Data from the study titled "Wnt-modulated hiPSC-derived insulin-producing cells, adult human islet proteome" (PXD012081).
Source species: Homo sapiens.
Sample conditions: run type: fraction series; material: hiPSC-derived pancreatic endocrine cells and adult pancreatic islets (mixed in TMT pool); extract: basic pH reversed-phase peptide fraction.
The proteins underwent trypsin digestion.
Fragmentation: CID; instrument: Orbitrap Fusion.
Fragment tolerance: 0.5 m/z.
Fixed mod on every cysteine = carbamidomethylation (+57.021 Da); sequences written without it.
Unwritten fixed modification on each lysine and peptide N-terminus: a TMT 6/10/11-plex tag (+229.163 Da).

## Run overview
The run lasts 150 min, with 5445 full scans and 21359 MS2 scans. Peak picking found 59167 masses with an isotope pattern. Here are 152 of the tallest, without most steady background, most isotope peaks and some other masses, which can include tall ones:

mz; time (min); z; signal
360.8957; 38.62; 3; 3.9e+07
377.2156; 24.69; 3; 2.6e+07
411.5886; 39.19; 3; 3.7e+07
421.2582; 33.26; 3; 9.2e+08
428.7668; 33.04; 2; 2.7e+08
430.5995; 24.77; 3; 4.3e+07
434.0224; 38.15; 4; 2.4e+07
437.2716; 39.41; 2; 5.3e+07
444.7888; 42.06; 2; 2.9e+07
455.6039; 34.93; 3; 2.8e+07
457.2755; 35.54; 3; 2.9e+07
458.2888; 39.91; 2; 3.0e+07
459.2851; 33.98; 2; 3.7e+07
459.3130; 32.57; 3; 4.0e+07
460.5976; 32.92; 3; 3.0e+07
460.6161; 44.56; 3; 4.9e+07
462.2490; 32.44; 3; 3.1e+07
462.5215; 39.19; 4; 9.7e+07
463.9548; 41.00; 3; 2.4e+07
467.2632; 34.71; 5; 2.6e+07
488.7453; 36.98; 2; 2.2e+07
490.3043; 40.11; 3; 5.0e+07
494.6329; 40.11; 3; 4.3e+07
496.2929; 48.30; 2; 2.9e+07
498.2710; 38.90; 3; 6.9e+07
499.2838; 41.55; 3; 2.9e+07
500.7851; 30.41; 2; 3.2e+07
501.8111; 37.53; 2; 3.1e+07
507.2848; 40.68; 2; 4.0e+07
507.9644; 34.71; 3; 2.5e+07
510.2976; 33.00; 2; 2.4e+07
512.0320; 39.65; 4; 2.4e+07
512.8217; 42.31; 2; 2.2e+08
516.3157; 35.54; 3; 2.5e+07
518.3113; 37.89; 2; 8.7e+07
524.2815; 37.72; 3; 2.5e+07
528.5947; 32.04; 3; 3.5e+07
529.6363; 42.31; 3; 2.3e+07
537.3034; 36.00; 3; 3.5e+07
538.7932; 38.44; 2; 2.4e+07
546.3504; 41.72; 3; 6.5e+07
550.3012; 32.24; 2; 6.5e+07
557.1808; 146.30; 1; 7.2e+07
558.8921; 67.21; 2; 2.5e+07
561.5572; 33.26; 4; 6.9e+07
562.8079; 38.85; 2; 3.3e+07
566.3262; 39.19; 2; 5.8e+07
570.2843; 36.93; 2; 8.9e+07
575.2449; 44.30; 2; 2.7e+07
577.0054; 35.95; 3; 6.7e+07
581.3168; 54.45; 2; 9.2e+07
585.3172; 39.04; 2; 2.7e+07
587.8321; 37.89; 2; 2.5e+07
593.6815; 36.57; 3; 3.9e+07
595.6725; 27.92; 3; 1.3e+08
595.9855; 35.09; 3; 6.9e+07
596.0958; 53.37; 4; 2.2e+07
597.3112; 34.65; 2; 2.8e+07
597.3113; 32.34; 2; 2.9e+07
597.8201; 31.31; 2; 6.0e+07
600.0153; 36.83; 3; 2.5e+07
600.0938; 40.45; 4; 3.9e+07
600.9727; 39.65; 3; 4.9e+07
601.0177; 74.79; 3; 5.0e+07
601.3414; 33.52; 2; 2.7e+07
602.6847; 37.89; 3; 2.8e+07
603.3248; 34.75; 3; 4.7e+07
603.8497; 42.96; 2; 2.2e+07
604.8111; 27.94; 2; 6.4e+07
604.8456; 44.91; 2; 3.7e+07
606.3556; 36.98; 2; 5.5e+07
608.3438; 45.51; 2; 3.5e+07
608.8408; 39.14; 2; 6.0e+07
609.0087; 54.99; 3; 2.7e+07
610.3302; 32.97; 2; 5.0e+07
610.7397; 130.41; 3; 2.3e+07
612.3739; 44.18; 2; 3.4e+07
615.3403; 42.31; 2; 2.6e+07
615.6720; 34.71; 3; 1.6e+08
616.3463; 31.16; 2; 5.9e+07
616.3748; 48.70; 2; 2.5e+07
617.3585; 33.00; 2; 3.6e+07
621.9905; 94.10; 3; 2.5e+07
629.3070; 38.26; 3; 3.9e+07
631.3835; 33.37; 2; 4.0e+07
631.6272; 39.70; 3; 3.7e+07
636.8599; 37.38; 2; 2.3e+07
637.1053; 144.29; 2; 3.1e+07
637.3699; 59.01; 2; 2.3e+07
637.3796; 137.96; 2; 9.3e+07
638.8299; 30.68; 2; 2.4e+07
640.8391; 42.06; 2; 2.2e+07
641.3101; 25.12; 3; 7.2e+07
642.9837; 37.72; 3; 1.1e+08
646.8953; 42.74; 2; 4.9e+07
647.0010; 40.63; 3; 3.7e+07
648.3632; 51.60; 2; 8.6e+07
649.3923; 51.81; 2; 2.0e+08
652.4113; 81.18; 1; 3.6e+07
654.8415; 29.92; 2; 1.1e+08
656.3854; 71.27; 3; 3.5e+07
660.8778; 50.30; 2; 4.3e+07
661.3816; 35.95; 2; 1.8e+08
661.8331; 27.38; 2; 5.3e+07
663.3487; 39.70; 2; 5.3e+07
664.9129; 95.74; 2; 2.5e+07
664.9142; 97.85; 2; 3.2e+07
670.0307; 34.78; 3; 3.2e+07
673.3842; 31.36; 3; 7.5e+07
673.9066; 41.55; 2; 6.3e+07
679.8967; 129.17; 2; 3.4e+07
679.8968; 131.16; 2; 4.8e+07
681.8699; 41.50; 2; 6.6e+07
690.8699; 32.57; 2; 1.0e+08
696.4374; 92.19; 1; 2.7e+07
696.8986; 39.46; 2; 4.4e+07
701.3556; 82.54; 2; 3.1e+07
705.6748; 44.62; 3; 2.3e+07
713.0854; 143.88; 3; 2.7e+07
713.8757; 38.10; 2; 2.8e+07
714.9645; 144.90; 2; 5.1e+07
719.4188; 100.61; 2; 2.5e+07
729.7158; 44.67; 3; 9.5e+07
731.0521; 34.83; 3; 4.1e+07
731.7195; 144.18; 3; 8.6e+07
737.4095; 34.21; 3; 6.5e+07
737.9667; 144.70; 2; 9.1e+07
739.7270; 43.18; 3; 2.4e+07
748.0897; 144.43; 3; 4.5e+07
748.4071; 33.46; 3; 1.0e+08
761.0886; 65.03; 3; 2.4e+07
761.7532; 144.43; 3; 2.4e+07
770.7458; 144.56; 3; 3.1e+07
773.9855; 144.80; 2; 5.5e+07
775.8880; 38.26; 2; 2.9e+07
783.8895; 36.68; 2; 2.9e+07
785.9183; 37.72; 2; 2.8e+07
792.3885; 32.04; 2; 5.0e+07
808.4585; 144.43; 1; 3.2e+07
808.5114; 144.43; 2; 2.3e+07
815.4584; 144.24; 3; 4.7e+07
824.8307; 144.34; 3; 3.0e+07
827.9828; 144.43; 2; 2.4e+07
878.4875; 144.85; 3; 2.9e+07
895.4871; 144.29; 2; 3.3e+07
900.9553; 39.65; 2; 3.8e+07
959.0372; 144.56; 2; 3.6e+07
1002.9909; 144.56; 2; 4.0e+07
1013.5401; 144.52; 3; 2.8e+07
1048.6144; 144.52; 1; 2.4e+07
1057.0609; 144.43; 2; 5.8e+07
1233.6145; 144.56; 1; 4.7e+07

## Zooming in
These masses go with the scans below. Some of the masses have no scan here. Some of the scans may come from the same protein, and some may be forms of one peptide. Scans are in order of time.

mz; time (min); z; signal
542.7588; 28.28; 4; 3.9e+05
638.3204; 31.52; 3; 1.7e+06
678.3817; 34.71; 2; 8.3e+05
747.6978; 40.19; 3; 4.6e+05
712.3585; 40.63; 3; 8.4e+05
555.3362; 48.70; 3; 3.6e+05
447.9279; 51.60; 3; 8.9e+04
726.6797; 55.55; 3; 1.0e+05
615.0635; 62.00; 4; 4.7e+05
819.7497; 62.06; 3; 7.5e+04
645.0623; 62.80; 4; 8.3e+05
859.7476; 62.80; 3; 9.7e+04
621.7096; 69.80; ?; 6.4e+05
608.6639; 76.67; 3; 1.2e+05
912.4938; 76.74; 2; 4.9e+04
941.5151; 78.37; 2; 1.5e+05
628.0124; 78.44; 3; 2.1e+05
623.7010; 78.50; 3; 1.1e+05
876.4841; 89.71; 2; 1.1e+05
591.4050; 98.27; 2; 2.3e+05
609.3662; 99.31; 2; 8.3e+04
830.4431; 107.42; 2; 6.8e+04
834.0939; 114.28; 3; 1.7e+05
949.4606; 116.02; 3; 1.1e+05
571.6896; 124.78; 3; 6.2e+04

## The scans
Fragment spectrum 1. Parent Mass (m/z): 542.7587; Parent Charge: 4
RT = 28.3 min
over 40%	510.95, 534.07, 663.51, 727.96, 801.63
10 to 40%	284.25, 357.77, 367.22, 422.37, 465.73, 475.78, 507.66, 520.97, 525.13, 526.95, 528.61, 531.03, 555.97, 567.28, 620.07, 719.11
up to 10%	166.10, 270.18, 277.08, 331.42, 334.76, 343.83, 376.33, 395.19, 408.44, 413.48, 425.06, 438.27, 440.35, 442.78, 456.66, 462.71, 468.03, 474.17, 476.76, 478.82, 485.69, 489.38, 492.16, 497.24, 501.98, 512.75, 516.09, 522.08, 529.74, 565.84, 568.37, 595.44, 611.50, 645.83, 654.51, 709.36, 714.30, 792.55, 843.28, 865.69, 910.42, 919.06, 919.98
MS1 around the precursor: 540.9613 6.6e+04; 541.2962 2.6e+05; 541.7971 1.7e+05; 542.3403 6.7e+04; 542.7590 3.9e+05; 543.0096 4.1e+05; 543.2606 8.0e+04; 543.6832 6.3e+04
Assigned peaks: 331.42 is y2, 475.78 is y8++, 555.97 is y9++, 620.07 is y10++, 663.51 is y11++, 727.96 is y12++, 485.69 is y12+++, 801.63 is y13++, 367.22 is b1, 438.27 is b2, 567.28 is b3, 284.25 is b3++, 714.30 is b4, 357.77 is b4++, 843.28 is b5, 422.37 is b5++, 465.73 is b6++, 709.36 is b10++, 792.55 is y13-H2O++, 568.37 is b3 isotope
Top candidate: HAEFESQCAQYAADRR - high, 99%
Source protein: Neurobeachin (NBEA, Q8NFP9)

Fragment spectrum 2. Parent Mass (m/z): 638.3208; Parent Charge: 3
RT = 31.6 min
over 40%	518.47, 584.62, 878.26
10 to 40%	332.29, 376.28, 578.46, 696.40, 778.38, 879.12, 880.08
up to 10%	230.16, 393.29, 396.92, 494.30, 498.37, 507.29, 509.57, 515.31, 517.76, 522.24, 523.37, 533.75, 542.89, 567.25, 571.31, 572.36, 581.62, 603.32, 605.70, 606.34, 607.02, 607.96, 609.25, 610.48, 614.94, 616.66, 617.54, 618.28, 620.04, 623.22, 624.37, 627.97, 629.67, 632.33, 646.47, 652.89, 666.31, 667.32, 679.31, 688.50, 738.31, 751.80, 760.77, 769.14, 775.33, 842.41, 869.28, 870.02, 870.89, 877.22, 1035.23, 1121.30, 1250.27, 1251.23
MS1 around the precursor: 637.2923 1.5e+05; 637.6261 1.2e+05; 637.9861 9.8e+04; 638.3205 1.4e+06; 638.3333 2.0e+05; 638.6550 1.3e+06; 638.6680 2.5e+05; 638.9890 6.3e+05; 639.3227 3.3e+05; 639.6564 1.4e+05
Assigned peaks: 376.28 is y1, 332.29 is y3++, 396.92 is y4++, 518.47 is y7++, 624.37 is y9++, 652.89 is y10++, 696.40 is y11++, 393.29 is b1, 522.24 is b2, 609.25 is b3, 666.31 is b4, 878.26 is b6, 1121.30 is b9, 515.31 is y2-NH3, 879.12 is b6 isotope
Top candidate: YESGPDGGEEMRK - fairly high, 90%
Source protein: a variant or close relative of Kinesin light chain 1 (KLC1, Q07866)

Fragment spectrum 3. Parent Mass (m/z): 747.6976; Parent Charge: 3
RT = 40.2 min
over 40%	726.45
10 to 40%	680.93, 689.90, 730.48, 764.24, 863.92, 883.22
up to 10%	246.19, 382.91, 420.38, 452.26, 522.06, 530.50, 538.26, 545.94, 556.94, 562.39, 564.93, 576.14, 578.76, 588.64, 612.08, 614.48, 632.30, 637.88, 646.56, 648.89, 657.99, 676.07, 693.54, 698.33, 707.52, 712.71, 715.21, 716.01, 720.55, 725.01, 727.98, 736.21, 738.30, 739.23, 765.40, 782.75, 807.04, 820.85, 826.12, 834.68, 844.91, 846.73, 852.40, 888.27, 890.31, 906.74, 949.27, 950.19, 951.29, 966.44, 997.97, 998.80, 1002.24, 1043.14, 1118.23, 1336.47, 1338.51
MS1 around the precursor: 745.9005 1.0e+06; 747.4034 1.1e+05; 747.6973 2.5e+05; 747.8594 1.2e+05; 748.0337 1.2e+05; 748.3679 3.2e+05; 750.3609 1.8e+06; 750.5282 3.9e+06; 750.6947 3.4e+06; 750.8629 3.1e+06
Assigned peaks: 246.19 is y2, 538.26 is y4, 764.24 is y6, 1338.51 is y12, 689.90 is b11++, 852.40 is b14++, 680.93 is b11-H2O++, 730.48 is b12-H2O++, 765.40 is y6 isotope
Top candidate: RPM[Oxidation]SGEYGPASVPEYEAR - fairly high, 90%
Source protein: Soluble lamin-associated protein of 75 kDa (FAM169A, Q9Y6X4)

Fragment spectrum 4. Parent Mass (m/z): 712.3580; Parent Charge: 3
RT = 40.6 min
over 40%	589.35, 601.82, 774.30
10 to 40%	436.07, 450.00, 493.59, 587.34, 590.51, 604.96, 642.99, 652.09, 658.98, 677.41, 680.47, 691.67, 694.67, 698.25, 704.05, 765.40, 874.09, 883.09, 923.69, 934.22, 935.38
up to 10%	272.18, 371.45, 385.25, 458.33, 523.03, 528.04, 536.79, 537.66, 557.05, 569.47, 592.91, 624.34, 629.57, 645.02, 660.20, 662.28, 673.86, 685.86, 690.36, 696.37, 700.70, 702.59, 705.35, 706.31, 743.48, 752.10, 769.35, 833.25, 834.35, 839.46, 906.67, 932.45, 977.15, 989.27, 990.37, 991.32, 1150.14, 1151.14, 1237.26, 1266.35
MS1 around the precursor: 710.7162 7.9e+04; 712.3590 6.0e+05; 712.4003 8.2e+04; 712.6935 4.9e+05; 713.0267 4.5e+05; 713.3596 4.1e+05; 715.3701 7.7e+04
Assigned peaks: 272.18 is y2, 589.35 is y5, 704.05 is y6, 833.25 is y7, 934.22 is y8, 1237.26 is y11, 769.35 is b5, 385.25 is b5++, 450.00 is b6++, 493.59 is b7++, 536.79 is b8++, 601.82 is b9++, 652.09 is b10++, 839.46 is b13++, 883.09 is b14++, 932.45 is b15++, 624.34 is b4-NH3, 642.99 is b10-H2O++, 774.30 is b12++ or y14-H2O++, 923.69 is b15-H2O++ or b15-NH3++, 590.51 is y5 isotope, 834.35 is y7 isotope, 935.38 is y8 isotope
Top candidate: RLAAQESSETEDMSVPR - high, 99%
Source protein: WASH complex subunit 2A (WASHC2A, Q641Q2)

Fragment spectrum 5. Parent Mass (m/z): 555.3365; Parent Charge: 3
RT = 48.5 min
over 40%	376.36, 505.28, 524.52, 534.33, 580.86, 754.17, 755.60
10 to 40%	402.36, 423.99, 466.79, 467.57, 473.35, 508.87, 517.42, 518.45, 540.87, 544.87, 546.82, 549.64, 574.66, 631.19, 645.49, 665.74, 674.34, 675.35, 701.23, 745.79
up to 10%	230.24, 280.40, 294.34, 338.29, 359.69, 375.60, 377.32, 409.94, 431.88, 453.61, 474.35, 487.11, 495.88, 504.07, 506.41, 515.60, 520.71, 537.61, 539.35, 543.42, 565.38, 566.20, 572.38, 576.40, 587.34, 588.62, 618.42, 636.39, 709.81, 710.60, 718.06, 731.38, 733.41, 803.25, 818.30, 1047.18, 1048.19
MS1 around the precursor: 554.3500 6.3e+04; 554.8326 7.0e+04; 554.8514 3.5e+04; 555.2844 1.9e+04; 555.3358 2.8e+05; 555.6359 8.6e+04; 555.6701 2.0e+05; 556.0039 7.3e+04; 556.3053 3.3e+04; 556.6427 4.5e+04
Assigned peaks: 517.42 is y5, 731.38 is y7, 409.94 is y8++, 539.35 is y10++, 587.34 is b1, 294.34 is b1++, 359.69 is b2++, 423.99 is b3++, 467.57 is b4++, 574.66 is b6++, 631.19 is b7++, 674.34 is b8++, 745.79 is b10++, 508.87 is b5-H2O++, 565.38 is b6-H2O++, 549.64 is p-H2O+++
Top candidate: KMQSTLISAAR - high, 99%
Source protein: DNA mismatch repair protein Msh2 (MSH2, P43246)

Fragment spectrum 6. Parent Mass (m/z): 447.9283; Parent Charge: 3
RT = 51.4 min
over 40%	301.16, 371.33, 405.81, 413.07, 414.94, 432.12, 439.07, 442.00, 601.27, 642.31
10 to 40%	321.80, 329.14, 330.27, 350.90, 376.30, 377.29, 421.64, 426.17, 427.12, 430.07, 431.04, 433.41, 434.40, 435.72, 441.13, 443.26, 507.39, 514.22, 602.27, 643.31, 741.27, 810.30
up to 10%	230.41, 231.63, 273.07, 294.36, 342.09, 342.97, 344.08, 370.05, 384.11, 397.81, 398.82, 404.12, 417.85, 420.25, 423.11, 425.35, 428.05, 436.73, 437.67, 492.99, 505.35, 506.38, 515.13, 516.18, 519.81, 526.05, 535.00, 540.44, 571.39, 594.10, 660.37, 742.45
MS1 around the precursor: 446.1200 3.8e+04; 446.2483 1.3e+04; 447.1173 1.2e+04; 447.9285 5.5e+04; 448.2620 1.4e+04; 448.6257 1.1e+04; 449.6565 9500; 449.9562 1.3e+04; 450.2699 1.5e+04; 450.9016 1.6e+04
Assigned peaks: 443.26 is y4, 514.22 is y5, 601.27 is y6, 350.90 is y7++, 571.39 is b3, 642.31 is b4, 321.80 is b4++, 741.27 is b5, 371.33 is b5++, 414.94 is b6++, 426.17 is y4-NH3, 405.81 is b6-H2O++, 301.16 is a1 or y6++, 329.14 is y3 or b1, 507.39 is y10++ or b8++, 442.00 is p-H2O+++, 515.13 is y5 isotope, 602.27 is y6 isotope, 643.31 is b4 isotope, 742.45 is b5 isotope
Top candidate: VLEAVSANPGR - high, 99%
Source protein: tRNA (guanine(26)-N(2))-dimethyltransferase (TRMT1, Q9NXH9)

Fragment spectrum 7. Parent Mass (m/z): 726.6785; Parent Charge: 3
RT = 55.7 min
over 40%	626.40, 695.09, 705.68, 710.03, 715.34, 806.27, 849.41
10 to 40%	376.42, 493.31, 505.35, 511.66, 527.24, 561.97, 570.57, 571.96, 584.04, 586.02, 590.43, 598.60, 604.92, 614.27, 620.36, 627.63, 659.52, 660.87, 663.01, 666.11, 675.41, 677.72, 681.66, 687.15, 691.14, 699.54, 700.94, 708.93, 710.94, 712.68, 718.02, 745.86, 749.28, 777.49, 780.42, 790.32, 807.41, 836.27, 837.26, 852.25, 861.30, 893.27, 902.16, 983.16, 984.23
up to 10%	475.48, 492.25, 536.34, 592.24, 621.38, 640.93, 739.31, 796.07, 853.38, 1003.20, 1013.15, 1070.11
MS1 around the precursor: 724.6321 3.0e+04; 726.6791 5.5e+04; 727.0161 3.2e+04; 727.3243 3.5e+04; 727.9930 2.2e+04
Assigned peaks: 376.42 is y1, 749.28 is y4, 806.27 is y5, 598.60 is y9++, 836.27 is b5, 687.15 is b10++, 715.34 is b11++, 902.16 is b14++, 505.35 is y2 or b2, 620.36 is y3 or b3, 807.41 is y5 isotope, 837.26 is b5 isotope
Top candidate: FQDSEFSSSQGEDEK - fairly high, 90%
Source protein: Soluble lamin-associated protein of 75 kDa (FAM169A, Q9Y6X4)

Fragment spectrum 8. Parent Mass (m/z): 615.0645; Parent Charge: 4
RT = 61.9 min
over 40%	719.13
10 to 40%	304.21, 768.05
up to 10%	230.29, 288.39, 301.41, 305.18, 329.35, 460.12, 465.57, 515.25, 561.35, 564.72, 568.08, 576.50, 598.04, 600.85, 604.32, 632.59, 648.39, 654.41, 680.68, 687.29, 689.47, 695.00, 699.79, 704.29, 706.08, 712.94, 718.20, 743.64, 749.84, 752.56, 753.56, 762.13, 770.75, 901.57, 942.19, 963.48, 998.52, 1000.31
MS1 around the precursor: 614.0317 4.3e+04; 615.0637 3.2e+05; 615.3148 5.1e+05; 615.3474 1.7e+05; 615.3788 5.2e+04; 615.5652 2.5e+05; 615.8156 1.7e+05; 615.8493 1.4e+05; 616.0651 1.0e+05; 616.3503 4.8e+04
Assigned peaks: 304.21 is y2, 604.32 is y12+++, 568.08 is b6++, 632.59 is b7++, 706.08 is b8++, 770.75 is b9++, 942.19 is b12++, 719.13 is b14+++, 901.57 is y7-NH3
Top candidate: MTGEEKEFETIERDER - high, 99%
Source protein: Cleavage and polyadenylation specificity factor subunit 1 (CPSF1, Q10570)

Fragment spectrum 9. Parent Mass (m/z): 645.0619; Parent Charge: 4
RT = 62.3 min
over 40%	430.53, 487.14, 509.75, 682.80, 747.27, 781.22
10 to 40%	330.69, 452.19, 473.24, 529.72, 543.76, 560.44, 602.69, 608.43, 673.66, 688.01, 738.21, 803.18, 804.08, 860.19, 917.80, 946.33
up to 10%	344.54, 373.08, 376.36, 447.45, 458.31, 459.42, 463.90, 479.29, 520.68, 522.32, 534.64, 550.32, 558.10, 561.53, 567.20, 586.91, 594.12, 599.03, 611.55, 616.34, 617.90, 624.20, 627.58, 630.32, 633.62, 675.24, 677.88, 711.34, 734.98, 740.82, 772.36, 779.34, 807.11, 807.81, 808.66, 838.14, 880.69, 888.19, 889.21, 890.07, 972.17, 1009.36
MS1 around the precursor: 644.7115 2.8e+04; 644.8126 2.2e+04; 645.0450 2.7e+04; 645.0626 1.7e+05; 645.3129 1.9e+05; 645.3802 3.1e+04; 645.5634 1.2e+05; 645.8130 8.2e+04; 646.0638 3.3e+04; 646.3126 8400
Assigned peaks: 376.36 is y1, 447.45 is y2, 560.44 is y3, 567.20 is y8++, 602.69 is y9++, 682.80 is y10++, 747.27 is y11++, 803.18 is y12++, 860.19 is y13++, 917.80 is y14++, 946.33 is y15++, 550.32 is b2, 344.54 is b3++, 430.53 is b5++, 487.14 is b6++, 688.01 is b9++, 781.22 is b11++, 522.32 is a2, 738.21 is y11-H2O++ or y11-NH3++, 561.53 is y3 isotope
Top candidate: CCHGDLLECADDRADLAK - high, 99%
Source protein: Albumin (ALB, P02768)

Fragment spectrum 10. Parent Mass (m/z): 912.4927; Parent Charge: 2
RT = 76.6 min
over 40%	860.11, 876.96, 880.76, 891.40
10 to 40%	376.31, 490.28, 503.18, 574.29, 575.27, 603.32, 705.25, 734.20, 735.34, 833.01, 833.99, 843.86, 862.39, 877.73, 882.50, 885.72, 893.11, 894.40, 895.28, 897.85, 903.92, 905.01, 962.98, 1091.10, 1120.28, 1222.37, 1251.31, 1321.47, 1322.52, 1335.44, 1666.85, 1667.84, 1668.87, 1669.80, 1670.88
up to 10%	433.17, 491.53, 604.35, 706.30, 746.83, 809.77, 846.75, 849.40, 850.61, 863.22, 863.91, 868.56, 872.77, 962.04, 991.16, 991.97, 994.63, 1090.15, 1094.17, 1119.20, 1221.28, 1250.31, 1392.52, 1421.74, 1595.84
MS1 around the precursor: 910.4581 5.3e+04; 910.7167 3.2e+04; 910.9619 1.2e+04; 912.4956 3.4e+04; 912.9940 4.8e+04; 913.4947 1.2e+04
Assigned peaks: 433.17 is y2, 490.28 is y3, 603.32 is y4, 862.39 is y6, 1321.47 is y10, 503.18 is b3, 574.29 is b4, 705.25 is b5, 376.31 is y1 or a2, 604.35 is y4 isotope, 863.22 is y6 isotope
Top candidate: SSVAMQEQMLGGK - high, 99%
Source protein: Neurobeachin (NBEA, Q8NFP9)

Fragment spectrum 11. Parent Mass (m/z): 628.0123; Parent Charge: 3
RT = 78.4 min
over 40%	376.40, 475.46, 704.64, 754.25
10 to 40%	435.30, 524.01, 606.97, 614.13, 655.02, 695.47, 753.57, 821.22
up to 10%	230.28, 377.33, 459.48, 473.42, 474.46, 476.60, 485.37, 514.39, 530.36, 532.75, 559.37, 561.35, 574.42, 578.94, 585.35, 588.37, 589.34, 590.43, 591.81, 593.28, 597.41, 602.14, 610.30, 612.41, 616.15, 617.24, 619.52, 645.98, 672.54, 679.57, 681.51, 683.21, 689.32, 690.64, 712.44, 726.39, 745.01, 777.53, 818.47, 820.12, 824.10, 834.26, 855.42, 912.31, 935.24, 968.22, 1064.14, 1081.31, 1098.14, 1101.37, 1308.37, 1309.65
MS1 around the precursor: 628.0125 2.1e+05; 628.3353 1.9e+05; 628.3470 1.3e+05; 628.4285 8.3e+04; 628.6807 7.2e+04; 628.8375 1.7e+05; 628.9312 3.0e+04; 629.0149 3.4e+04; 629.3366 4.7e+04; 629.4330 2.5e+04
Assigned peaks: 376.40 is y1, 475.46 is y2, 574.42 is y3, 689.32 is y4, 818.47 is y5, 474.46 is y6++, 485.37 is b3, 614.13 is b4, 777.53 is b5, 532.75 is b8++, 597.41 is b9++, 655.02 is b10++, 704.64 is b11++, 754.25 is b12++, 524.01 is b8-H2O++, 588.37 is b9-H2O++, 645.98 is b10-H2O++, 695.47 is b11-H2O++, 745.01 is b12-H2O++, 377.33 is y1 isotope, 476.60 is y2 isotope
Top candidate: AAIEYGTEEDVVK - high, 99%
Source protein: Neurobeachin (NBEA, Q8NFP9)

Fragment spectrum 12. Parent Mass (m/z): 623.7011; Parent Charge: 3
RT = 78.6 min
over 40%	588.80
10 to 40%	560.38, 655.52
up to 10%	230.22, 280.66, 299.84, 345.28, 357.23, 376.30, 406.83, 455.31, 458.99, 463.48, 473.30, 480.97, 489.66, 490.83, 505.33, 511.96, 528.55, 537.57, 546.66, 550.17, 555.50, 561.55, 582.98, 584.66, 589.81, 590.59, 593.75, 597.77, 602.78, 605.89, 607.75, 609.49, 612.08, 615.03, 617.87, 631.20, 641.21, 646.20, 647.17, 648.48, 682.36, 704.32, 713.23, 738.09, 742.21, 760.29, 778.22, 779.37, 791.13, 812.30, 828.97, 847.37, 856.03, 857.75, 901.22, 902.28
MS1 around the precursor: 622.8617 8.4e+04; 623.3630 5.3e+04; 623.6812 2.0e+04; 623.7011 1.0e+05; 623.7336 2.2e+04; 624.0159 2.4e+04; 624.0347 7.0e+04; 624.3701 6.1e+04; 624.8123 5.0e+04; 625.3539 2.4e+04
Assigned peaks: 376.30 is y1, 463.48 is y2, 560.38 is y3, 357.23 is b4++, 511.96 is b7++, 555.50 is b8++, 612.08 is b9++, 655.52 is b10++, 617.87 is p-H2O+++, 561.55 is y3 isotope
Top candidate: RPDDVPLSLSPSK - high, 99%
Source protein: Leucine-rich repeat and WD repeat-containing protein 1 (LRWD1, Q9UFC0)

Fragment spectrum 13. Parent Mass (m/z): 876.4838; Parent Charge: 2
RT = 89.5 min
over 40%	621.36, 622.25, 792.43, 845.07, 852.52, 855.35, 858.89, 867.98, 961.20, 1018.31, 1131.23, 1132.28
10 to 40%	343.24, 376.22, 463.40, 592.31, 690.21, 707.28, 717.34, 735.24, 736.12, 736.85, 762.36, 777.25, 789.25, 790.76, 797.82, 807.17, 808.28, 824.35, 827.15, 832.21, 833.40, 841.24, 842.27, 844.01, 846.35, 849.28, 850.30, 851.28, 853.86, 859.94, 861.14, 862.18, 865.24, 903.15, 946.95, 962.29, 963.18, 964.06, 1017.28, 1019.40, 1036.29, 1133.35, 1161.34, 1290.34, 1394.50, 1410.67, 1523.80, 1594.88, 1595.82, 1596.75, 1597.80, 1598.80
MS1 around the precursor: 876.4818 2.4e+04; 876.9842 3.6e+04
Assigned peaks: 376.22 is y1, 592.31 is y3, 807.17 is y5, 1017.28 is y7, 1131.23 is y8, 343.24 is b1, 621.36 is b3, 735.24 is b4, 832.21 is b5, 789.25 is y5-H2O, 717.34 is b4-H2O, 707.28 is a4, 622.25 is b3 isotope, 833.40 is b5 isotope
Top candidate: LYDNPLTNESK - high, 99%
Source protein: N-alpha-acetyltransferase 16, NatA auxiliary subunit (NAA16, Q6N069)

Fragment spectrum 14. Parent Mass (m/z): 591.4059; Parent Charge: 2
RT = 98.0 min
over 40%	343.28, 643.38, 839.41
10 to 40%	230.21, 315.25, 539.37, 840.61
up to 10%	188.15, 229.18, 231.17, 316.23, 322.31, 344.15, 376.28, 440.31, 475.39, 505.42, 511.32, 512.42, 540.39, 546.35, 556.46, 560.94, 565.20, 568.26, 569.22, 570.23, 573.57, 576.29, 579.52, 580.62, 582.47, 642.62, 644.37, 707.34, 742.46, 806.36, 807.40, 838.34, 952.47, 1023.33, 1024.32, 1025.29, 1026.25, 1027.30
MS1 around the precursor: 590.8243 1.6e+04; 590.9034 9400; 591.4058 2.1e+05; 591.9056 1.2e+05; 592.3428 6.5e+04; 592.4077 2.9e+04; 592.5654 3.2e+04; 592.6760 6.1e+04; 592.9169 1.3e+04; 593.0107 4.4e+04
Assigned peaks: 376.28 is y1, 475.39 is y2, 546.35 is y3, 643.38 is y4, 322.31 is y4++, 742.46 is y5, 839.41 is y6, 343.28 is b1, 440.31 is b2, 539.37 is b3, 707.34 is b5, 806.36 is b6, 315.25 is a1, 511.32 is a3, 582.47 is p-H2O++, 540.39 is b3 isotope, 644.37 is y4 isotope, 807.40 is b6 isotope
Top candidate: LPVPAVK - fairly high, 90%
Source protein: Carnitine O-palmitoyltransferase 1, liver isoform (CPT1A, P50416)

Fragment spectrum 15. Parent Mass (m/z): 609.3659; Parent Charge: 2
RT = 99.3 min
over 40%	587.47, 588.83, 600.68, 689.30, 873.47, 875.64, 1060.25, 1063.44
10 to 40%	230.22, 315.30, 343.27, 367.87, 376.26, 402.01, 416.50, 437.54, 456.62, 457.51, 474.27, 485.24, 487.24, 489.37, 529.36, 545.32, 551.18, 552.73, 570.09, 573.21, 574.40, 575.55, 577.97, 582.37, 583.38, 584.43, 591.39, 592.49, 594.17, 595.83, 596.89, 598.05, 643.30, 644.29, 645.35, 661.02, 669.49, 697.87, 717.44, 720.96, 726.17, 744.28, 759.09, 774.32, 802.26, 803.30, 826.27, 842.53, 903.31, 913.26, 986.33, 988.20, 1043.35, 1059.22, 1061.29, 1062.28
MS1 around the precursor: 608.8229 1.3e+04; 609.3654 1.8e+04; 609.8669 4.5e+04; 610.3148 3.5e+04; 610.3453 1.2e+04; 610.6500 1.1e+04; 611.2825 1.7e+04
Assigned peaks: 529.36 is y5, 643.30 is y6, 744.28 is y7, 875.64 is y8, 343.27 is b1, 474.27 is b2, 689.30 is b4, 802.26 is b5, 873.47 is b6, 986.33 is b7, 1043.35 is b8, 315.30 is a1, 600.68 is p-H2O++, 803.30 is b5 isotope
Top candidate: LMTNLALGR - high, 99%
Source protein: Cytoplasmic tRNA 2-thiolation protein 2 (CTU2, Q2VPK5)

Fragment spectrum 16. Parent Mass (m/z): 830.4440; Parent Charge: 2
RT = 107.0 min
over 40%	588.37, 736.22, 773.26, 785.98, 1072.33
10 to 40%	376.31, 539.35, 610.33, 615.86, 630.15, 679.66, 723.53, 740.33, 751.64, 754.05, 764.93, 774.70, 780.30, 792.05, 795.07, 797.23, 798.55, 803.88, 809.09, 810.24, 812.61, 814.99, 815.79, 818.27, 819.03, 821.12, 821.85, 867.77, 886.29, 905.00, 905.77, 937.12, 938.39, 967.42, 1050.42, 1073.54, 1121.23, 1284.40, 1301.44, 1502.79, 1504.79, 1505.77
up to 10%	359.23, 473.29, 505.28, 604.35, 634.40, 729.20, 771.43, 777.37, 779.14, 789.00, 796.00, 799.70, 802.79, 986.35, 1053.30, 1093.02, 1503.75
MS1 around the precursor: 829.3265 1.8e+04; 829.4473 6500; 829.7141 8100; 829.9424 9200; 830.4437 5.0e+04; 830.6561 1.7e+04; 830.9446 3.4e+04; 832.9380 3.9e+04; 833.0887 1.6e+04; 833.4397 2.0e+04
Assigned peaks: 376.31 is y1, 539.35 is y2, 610.33 is y3, 723.53 is y4, 886.29 is y5, 1072.33 is y6, 1301.44 is y8, 359.23 is b1, 473.29 is b2, 588.37 is b3, 1050.42 is b6, 1284.40 is b8
Top candidate: ENDWYLAYK - high, 99%
Source protein: DNA mismatch repair protein Msh2 (MSH2, P43246)

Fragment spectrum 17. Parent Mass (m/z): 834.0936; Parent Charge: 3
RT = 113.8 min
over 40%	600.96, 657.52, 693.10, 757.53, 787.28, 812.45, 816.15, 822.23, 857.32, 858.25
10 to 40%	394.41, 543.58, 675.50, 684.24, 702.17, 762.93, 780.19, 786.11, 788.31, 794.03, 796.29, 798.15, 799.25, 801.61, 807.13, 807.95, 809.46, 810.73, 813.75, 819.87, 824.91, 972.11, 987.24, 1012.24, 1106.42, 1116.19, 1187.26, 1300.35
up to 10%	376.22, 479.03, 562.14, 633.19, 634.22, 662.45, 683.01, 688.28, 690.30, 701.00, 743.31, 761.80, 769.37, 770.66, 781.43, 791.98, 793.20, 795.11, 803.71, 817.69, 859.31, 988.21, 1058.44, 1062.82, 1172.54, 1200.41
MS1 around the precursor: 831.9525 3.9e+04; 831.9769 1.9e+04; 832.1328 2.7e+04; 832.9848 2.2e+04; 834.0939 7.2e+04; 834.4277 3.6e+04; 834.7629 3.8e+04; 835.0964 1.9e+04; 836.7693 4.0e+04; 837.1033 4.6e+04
Assigned peaks: 690.30 is y6, 787.28 is y7, 987.24 is y9, 1116.19 is y10, 1187.26 is y11, 1300.35 is y12, 1200.41 is b8, 600.96 is b8++, 657.52 is b9++, 693.10 is b10++, 757.53 is b11++, 822.23 is b12++, 857.32 is b13++, 1106.42 is b17++, 769.37 is y7-H2O, 1172.54 is a8, 788.31 is y7 isotope, 988.21 is y9 isotope
Top candidate: IRESIQEDLAEEAPCLQGGR - high, 99%
Source protein: Phosphatidylinositol 3,4,5-trisphosphate 5-phosphatase 2 (INPPL1, O15357)

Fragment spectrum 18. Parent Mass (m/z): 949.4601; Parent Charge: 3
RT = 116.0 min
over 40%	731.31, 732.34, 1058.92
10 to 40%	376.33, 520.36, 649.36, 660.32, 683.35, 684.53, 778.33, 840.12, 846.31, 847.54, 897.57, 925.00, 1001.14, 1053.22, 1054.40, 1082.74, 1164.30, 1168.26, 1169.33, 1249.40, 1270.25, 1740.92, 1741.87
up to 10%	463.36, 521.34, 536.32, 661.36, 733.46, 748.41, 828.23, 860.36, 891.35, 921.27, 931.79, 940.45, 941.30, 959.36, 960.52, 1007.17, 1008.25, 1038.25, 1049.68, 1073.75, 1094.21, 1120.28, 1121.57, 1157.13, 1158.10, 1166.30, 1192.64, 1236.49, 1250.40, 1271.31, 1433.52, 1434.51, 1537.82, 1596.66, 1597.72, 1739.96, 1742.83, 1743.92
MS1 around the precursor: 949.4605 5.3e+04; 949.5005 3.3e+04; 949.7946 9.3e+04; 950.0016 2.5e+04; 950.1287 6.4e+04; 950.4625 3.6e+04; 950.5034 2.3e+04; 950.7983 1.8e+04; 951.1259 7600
Assigned peaks: 376.33 is y1, 463.36 is y2, 520.36 is y3, 683.35 is y4, 846.31 is y5, 959.36 is y6, 840.12 is y13++, 897.57 is y14++, 1058.92 is y17++, 1094.21 is y18++, 660.32 is b4, 731.31 is b5, 1082.74 is b18++, 1164.30 is b19++, 1192.64 is b20++, 1236.49 is b21++, 1049.68 is y17-H2O++, 1001.14 is b17++ or y16-H2O++, 521.34 is y3 isotope, 661.36 is b4 isotope, 684.53 is y4 isotope, 732.34 is b5 isotope, 960.52 is y6 isotope
Top candidate: MLADAPPQDPSCCSGALYYGSK - high, 99%
Source protein: Inter-alpha-trypsin inhibitor heavy chain H2 (ITIH2, P19823)

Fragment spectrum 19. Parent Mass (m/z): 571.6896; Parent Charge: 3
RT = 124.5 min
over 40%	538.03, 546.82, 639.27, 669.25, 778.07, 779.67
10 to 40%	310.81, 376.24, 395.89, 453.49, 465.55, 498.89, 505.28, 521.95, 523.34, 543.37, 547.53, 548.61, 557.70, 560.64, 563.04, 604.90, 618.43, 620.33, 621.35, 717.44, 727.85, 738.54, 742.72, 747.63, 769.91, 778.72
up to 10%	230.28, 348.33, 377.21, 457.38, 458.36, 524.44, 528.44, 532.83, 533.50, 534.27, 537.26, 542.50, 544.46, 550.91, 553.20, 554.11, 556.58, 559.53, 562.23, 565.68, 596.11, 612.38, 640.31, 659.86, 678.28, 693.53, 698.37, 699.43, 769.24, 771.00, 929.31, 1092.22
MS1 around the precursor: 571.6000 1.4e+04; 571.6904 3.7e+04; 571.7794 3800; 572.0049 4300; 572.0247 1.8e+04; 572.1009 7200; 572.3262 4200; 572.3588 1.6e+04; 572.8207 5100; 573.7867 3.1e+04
Assigned peaks: 376.24 is y1, 505.28 is y2, 618.43 is y3, 717.44 is y4, 538.03 is y5++, 639.27 is b3, 498.89 is b4++, 604.90 is b6++, 669.25 is y7++ or b7++, 565.68 is p-H2O+++, 640.31 is b3 isotope
Top candidate: FFDKVIEK - high, 99%
Source protein: Rab-like protein 3 (RABL3, Q5HYI8)

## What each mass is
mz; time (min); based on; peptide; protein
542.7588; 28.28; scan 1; HAEFESQCAQYAADRR; NBEA
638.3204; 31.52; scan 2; YESGPDGGEEMRK; a variant or close relative of KLC1
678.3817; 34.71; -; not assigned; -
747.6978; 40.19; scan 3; RPM[Oxidation]SGEYGPASVPEYEAR; FAM169A
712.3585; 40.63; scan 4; RLAAQESSETEDMSVPR; WASHC2A
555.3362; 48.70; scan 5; KMQSTLISAAR; MSH2
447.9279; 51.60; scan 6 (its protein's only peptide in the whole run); VLEAVSANPGR; TRMT1 (rests on one peptide)
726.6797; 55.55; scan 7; FQDSEFSSSQGEDEK; FAM169A
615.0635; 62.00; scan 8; MTGEEKEFETIERDER; CPSF1
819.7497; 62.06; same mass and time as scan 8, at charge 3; MTGEEKEFETIERDER; CPSF1
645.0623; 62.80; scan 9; CCHGDLLECADDRADLAK; ALB
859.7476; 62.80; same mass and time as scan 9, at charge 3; CCHGDLLECADDRADLAK; ALB
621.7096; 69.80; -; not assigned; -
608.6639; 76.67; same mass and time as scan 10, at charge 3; SSVAMQEQMLGGK; NBEA
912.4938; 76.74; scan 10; SSVAMQEQMLGGK; NBEA
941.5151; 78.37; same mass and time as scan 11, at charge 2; AAIEYGTEEDVVK; NBEA
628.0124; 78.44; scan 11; AAIEYGTEEDVVK; NBEA
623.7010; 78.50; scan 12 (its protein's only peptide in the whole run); RPDDVPLSLSPSK; LRWD1 (rests on one peptide)
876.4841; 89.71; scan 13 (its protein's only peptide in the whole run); LYDNPLTNESK; NAA16 (rests on one peptide)
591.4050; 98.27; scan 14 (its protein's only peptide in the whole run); LPVPAVK; CPT1A (rests on one peptide)
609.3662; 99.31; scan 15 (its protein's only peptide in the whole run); LMTNLALGR; CTU2 (rests on one peptide)
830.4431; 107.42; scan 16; ENDWYLAYK; MSH2
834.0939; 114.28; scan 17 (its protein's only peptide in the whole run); IRESIQEDLAEEAPCLQGGR; INPPL1 (rests on one peptide)
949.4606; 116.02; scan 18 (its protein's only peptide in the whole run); MLADAPPQDPSCCSGALYYGSK; ITIH2 (rests on one peptide)
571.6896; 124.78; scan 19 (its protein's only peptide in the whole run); FFDKVIEK; RABL3 (rests on one peptide)

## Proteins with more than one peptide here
- Scans 1, 10 and 11: 3 peptides of Neurobeachin (NBEA, Q8NFP9). These scans cover residues 537-549, 2000-2015 and 2097-2109 of its 2946 residues.
- Scans 3 and 7: 2 peptides of Soluble lamin-associated protein of 75 kDa (FAM169A, Q9Y6X4). These scans cover residues 275-292 and 342-356 of its 670 residues.
- Scans 5 and 16: 2 peptides of DNA mismatch repair protein Msh2 (MSH2, P43246). These scans cover residues 114-122 and 491-501 of its 934 residues.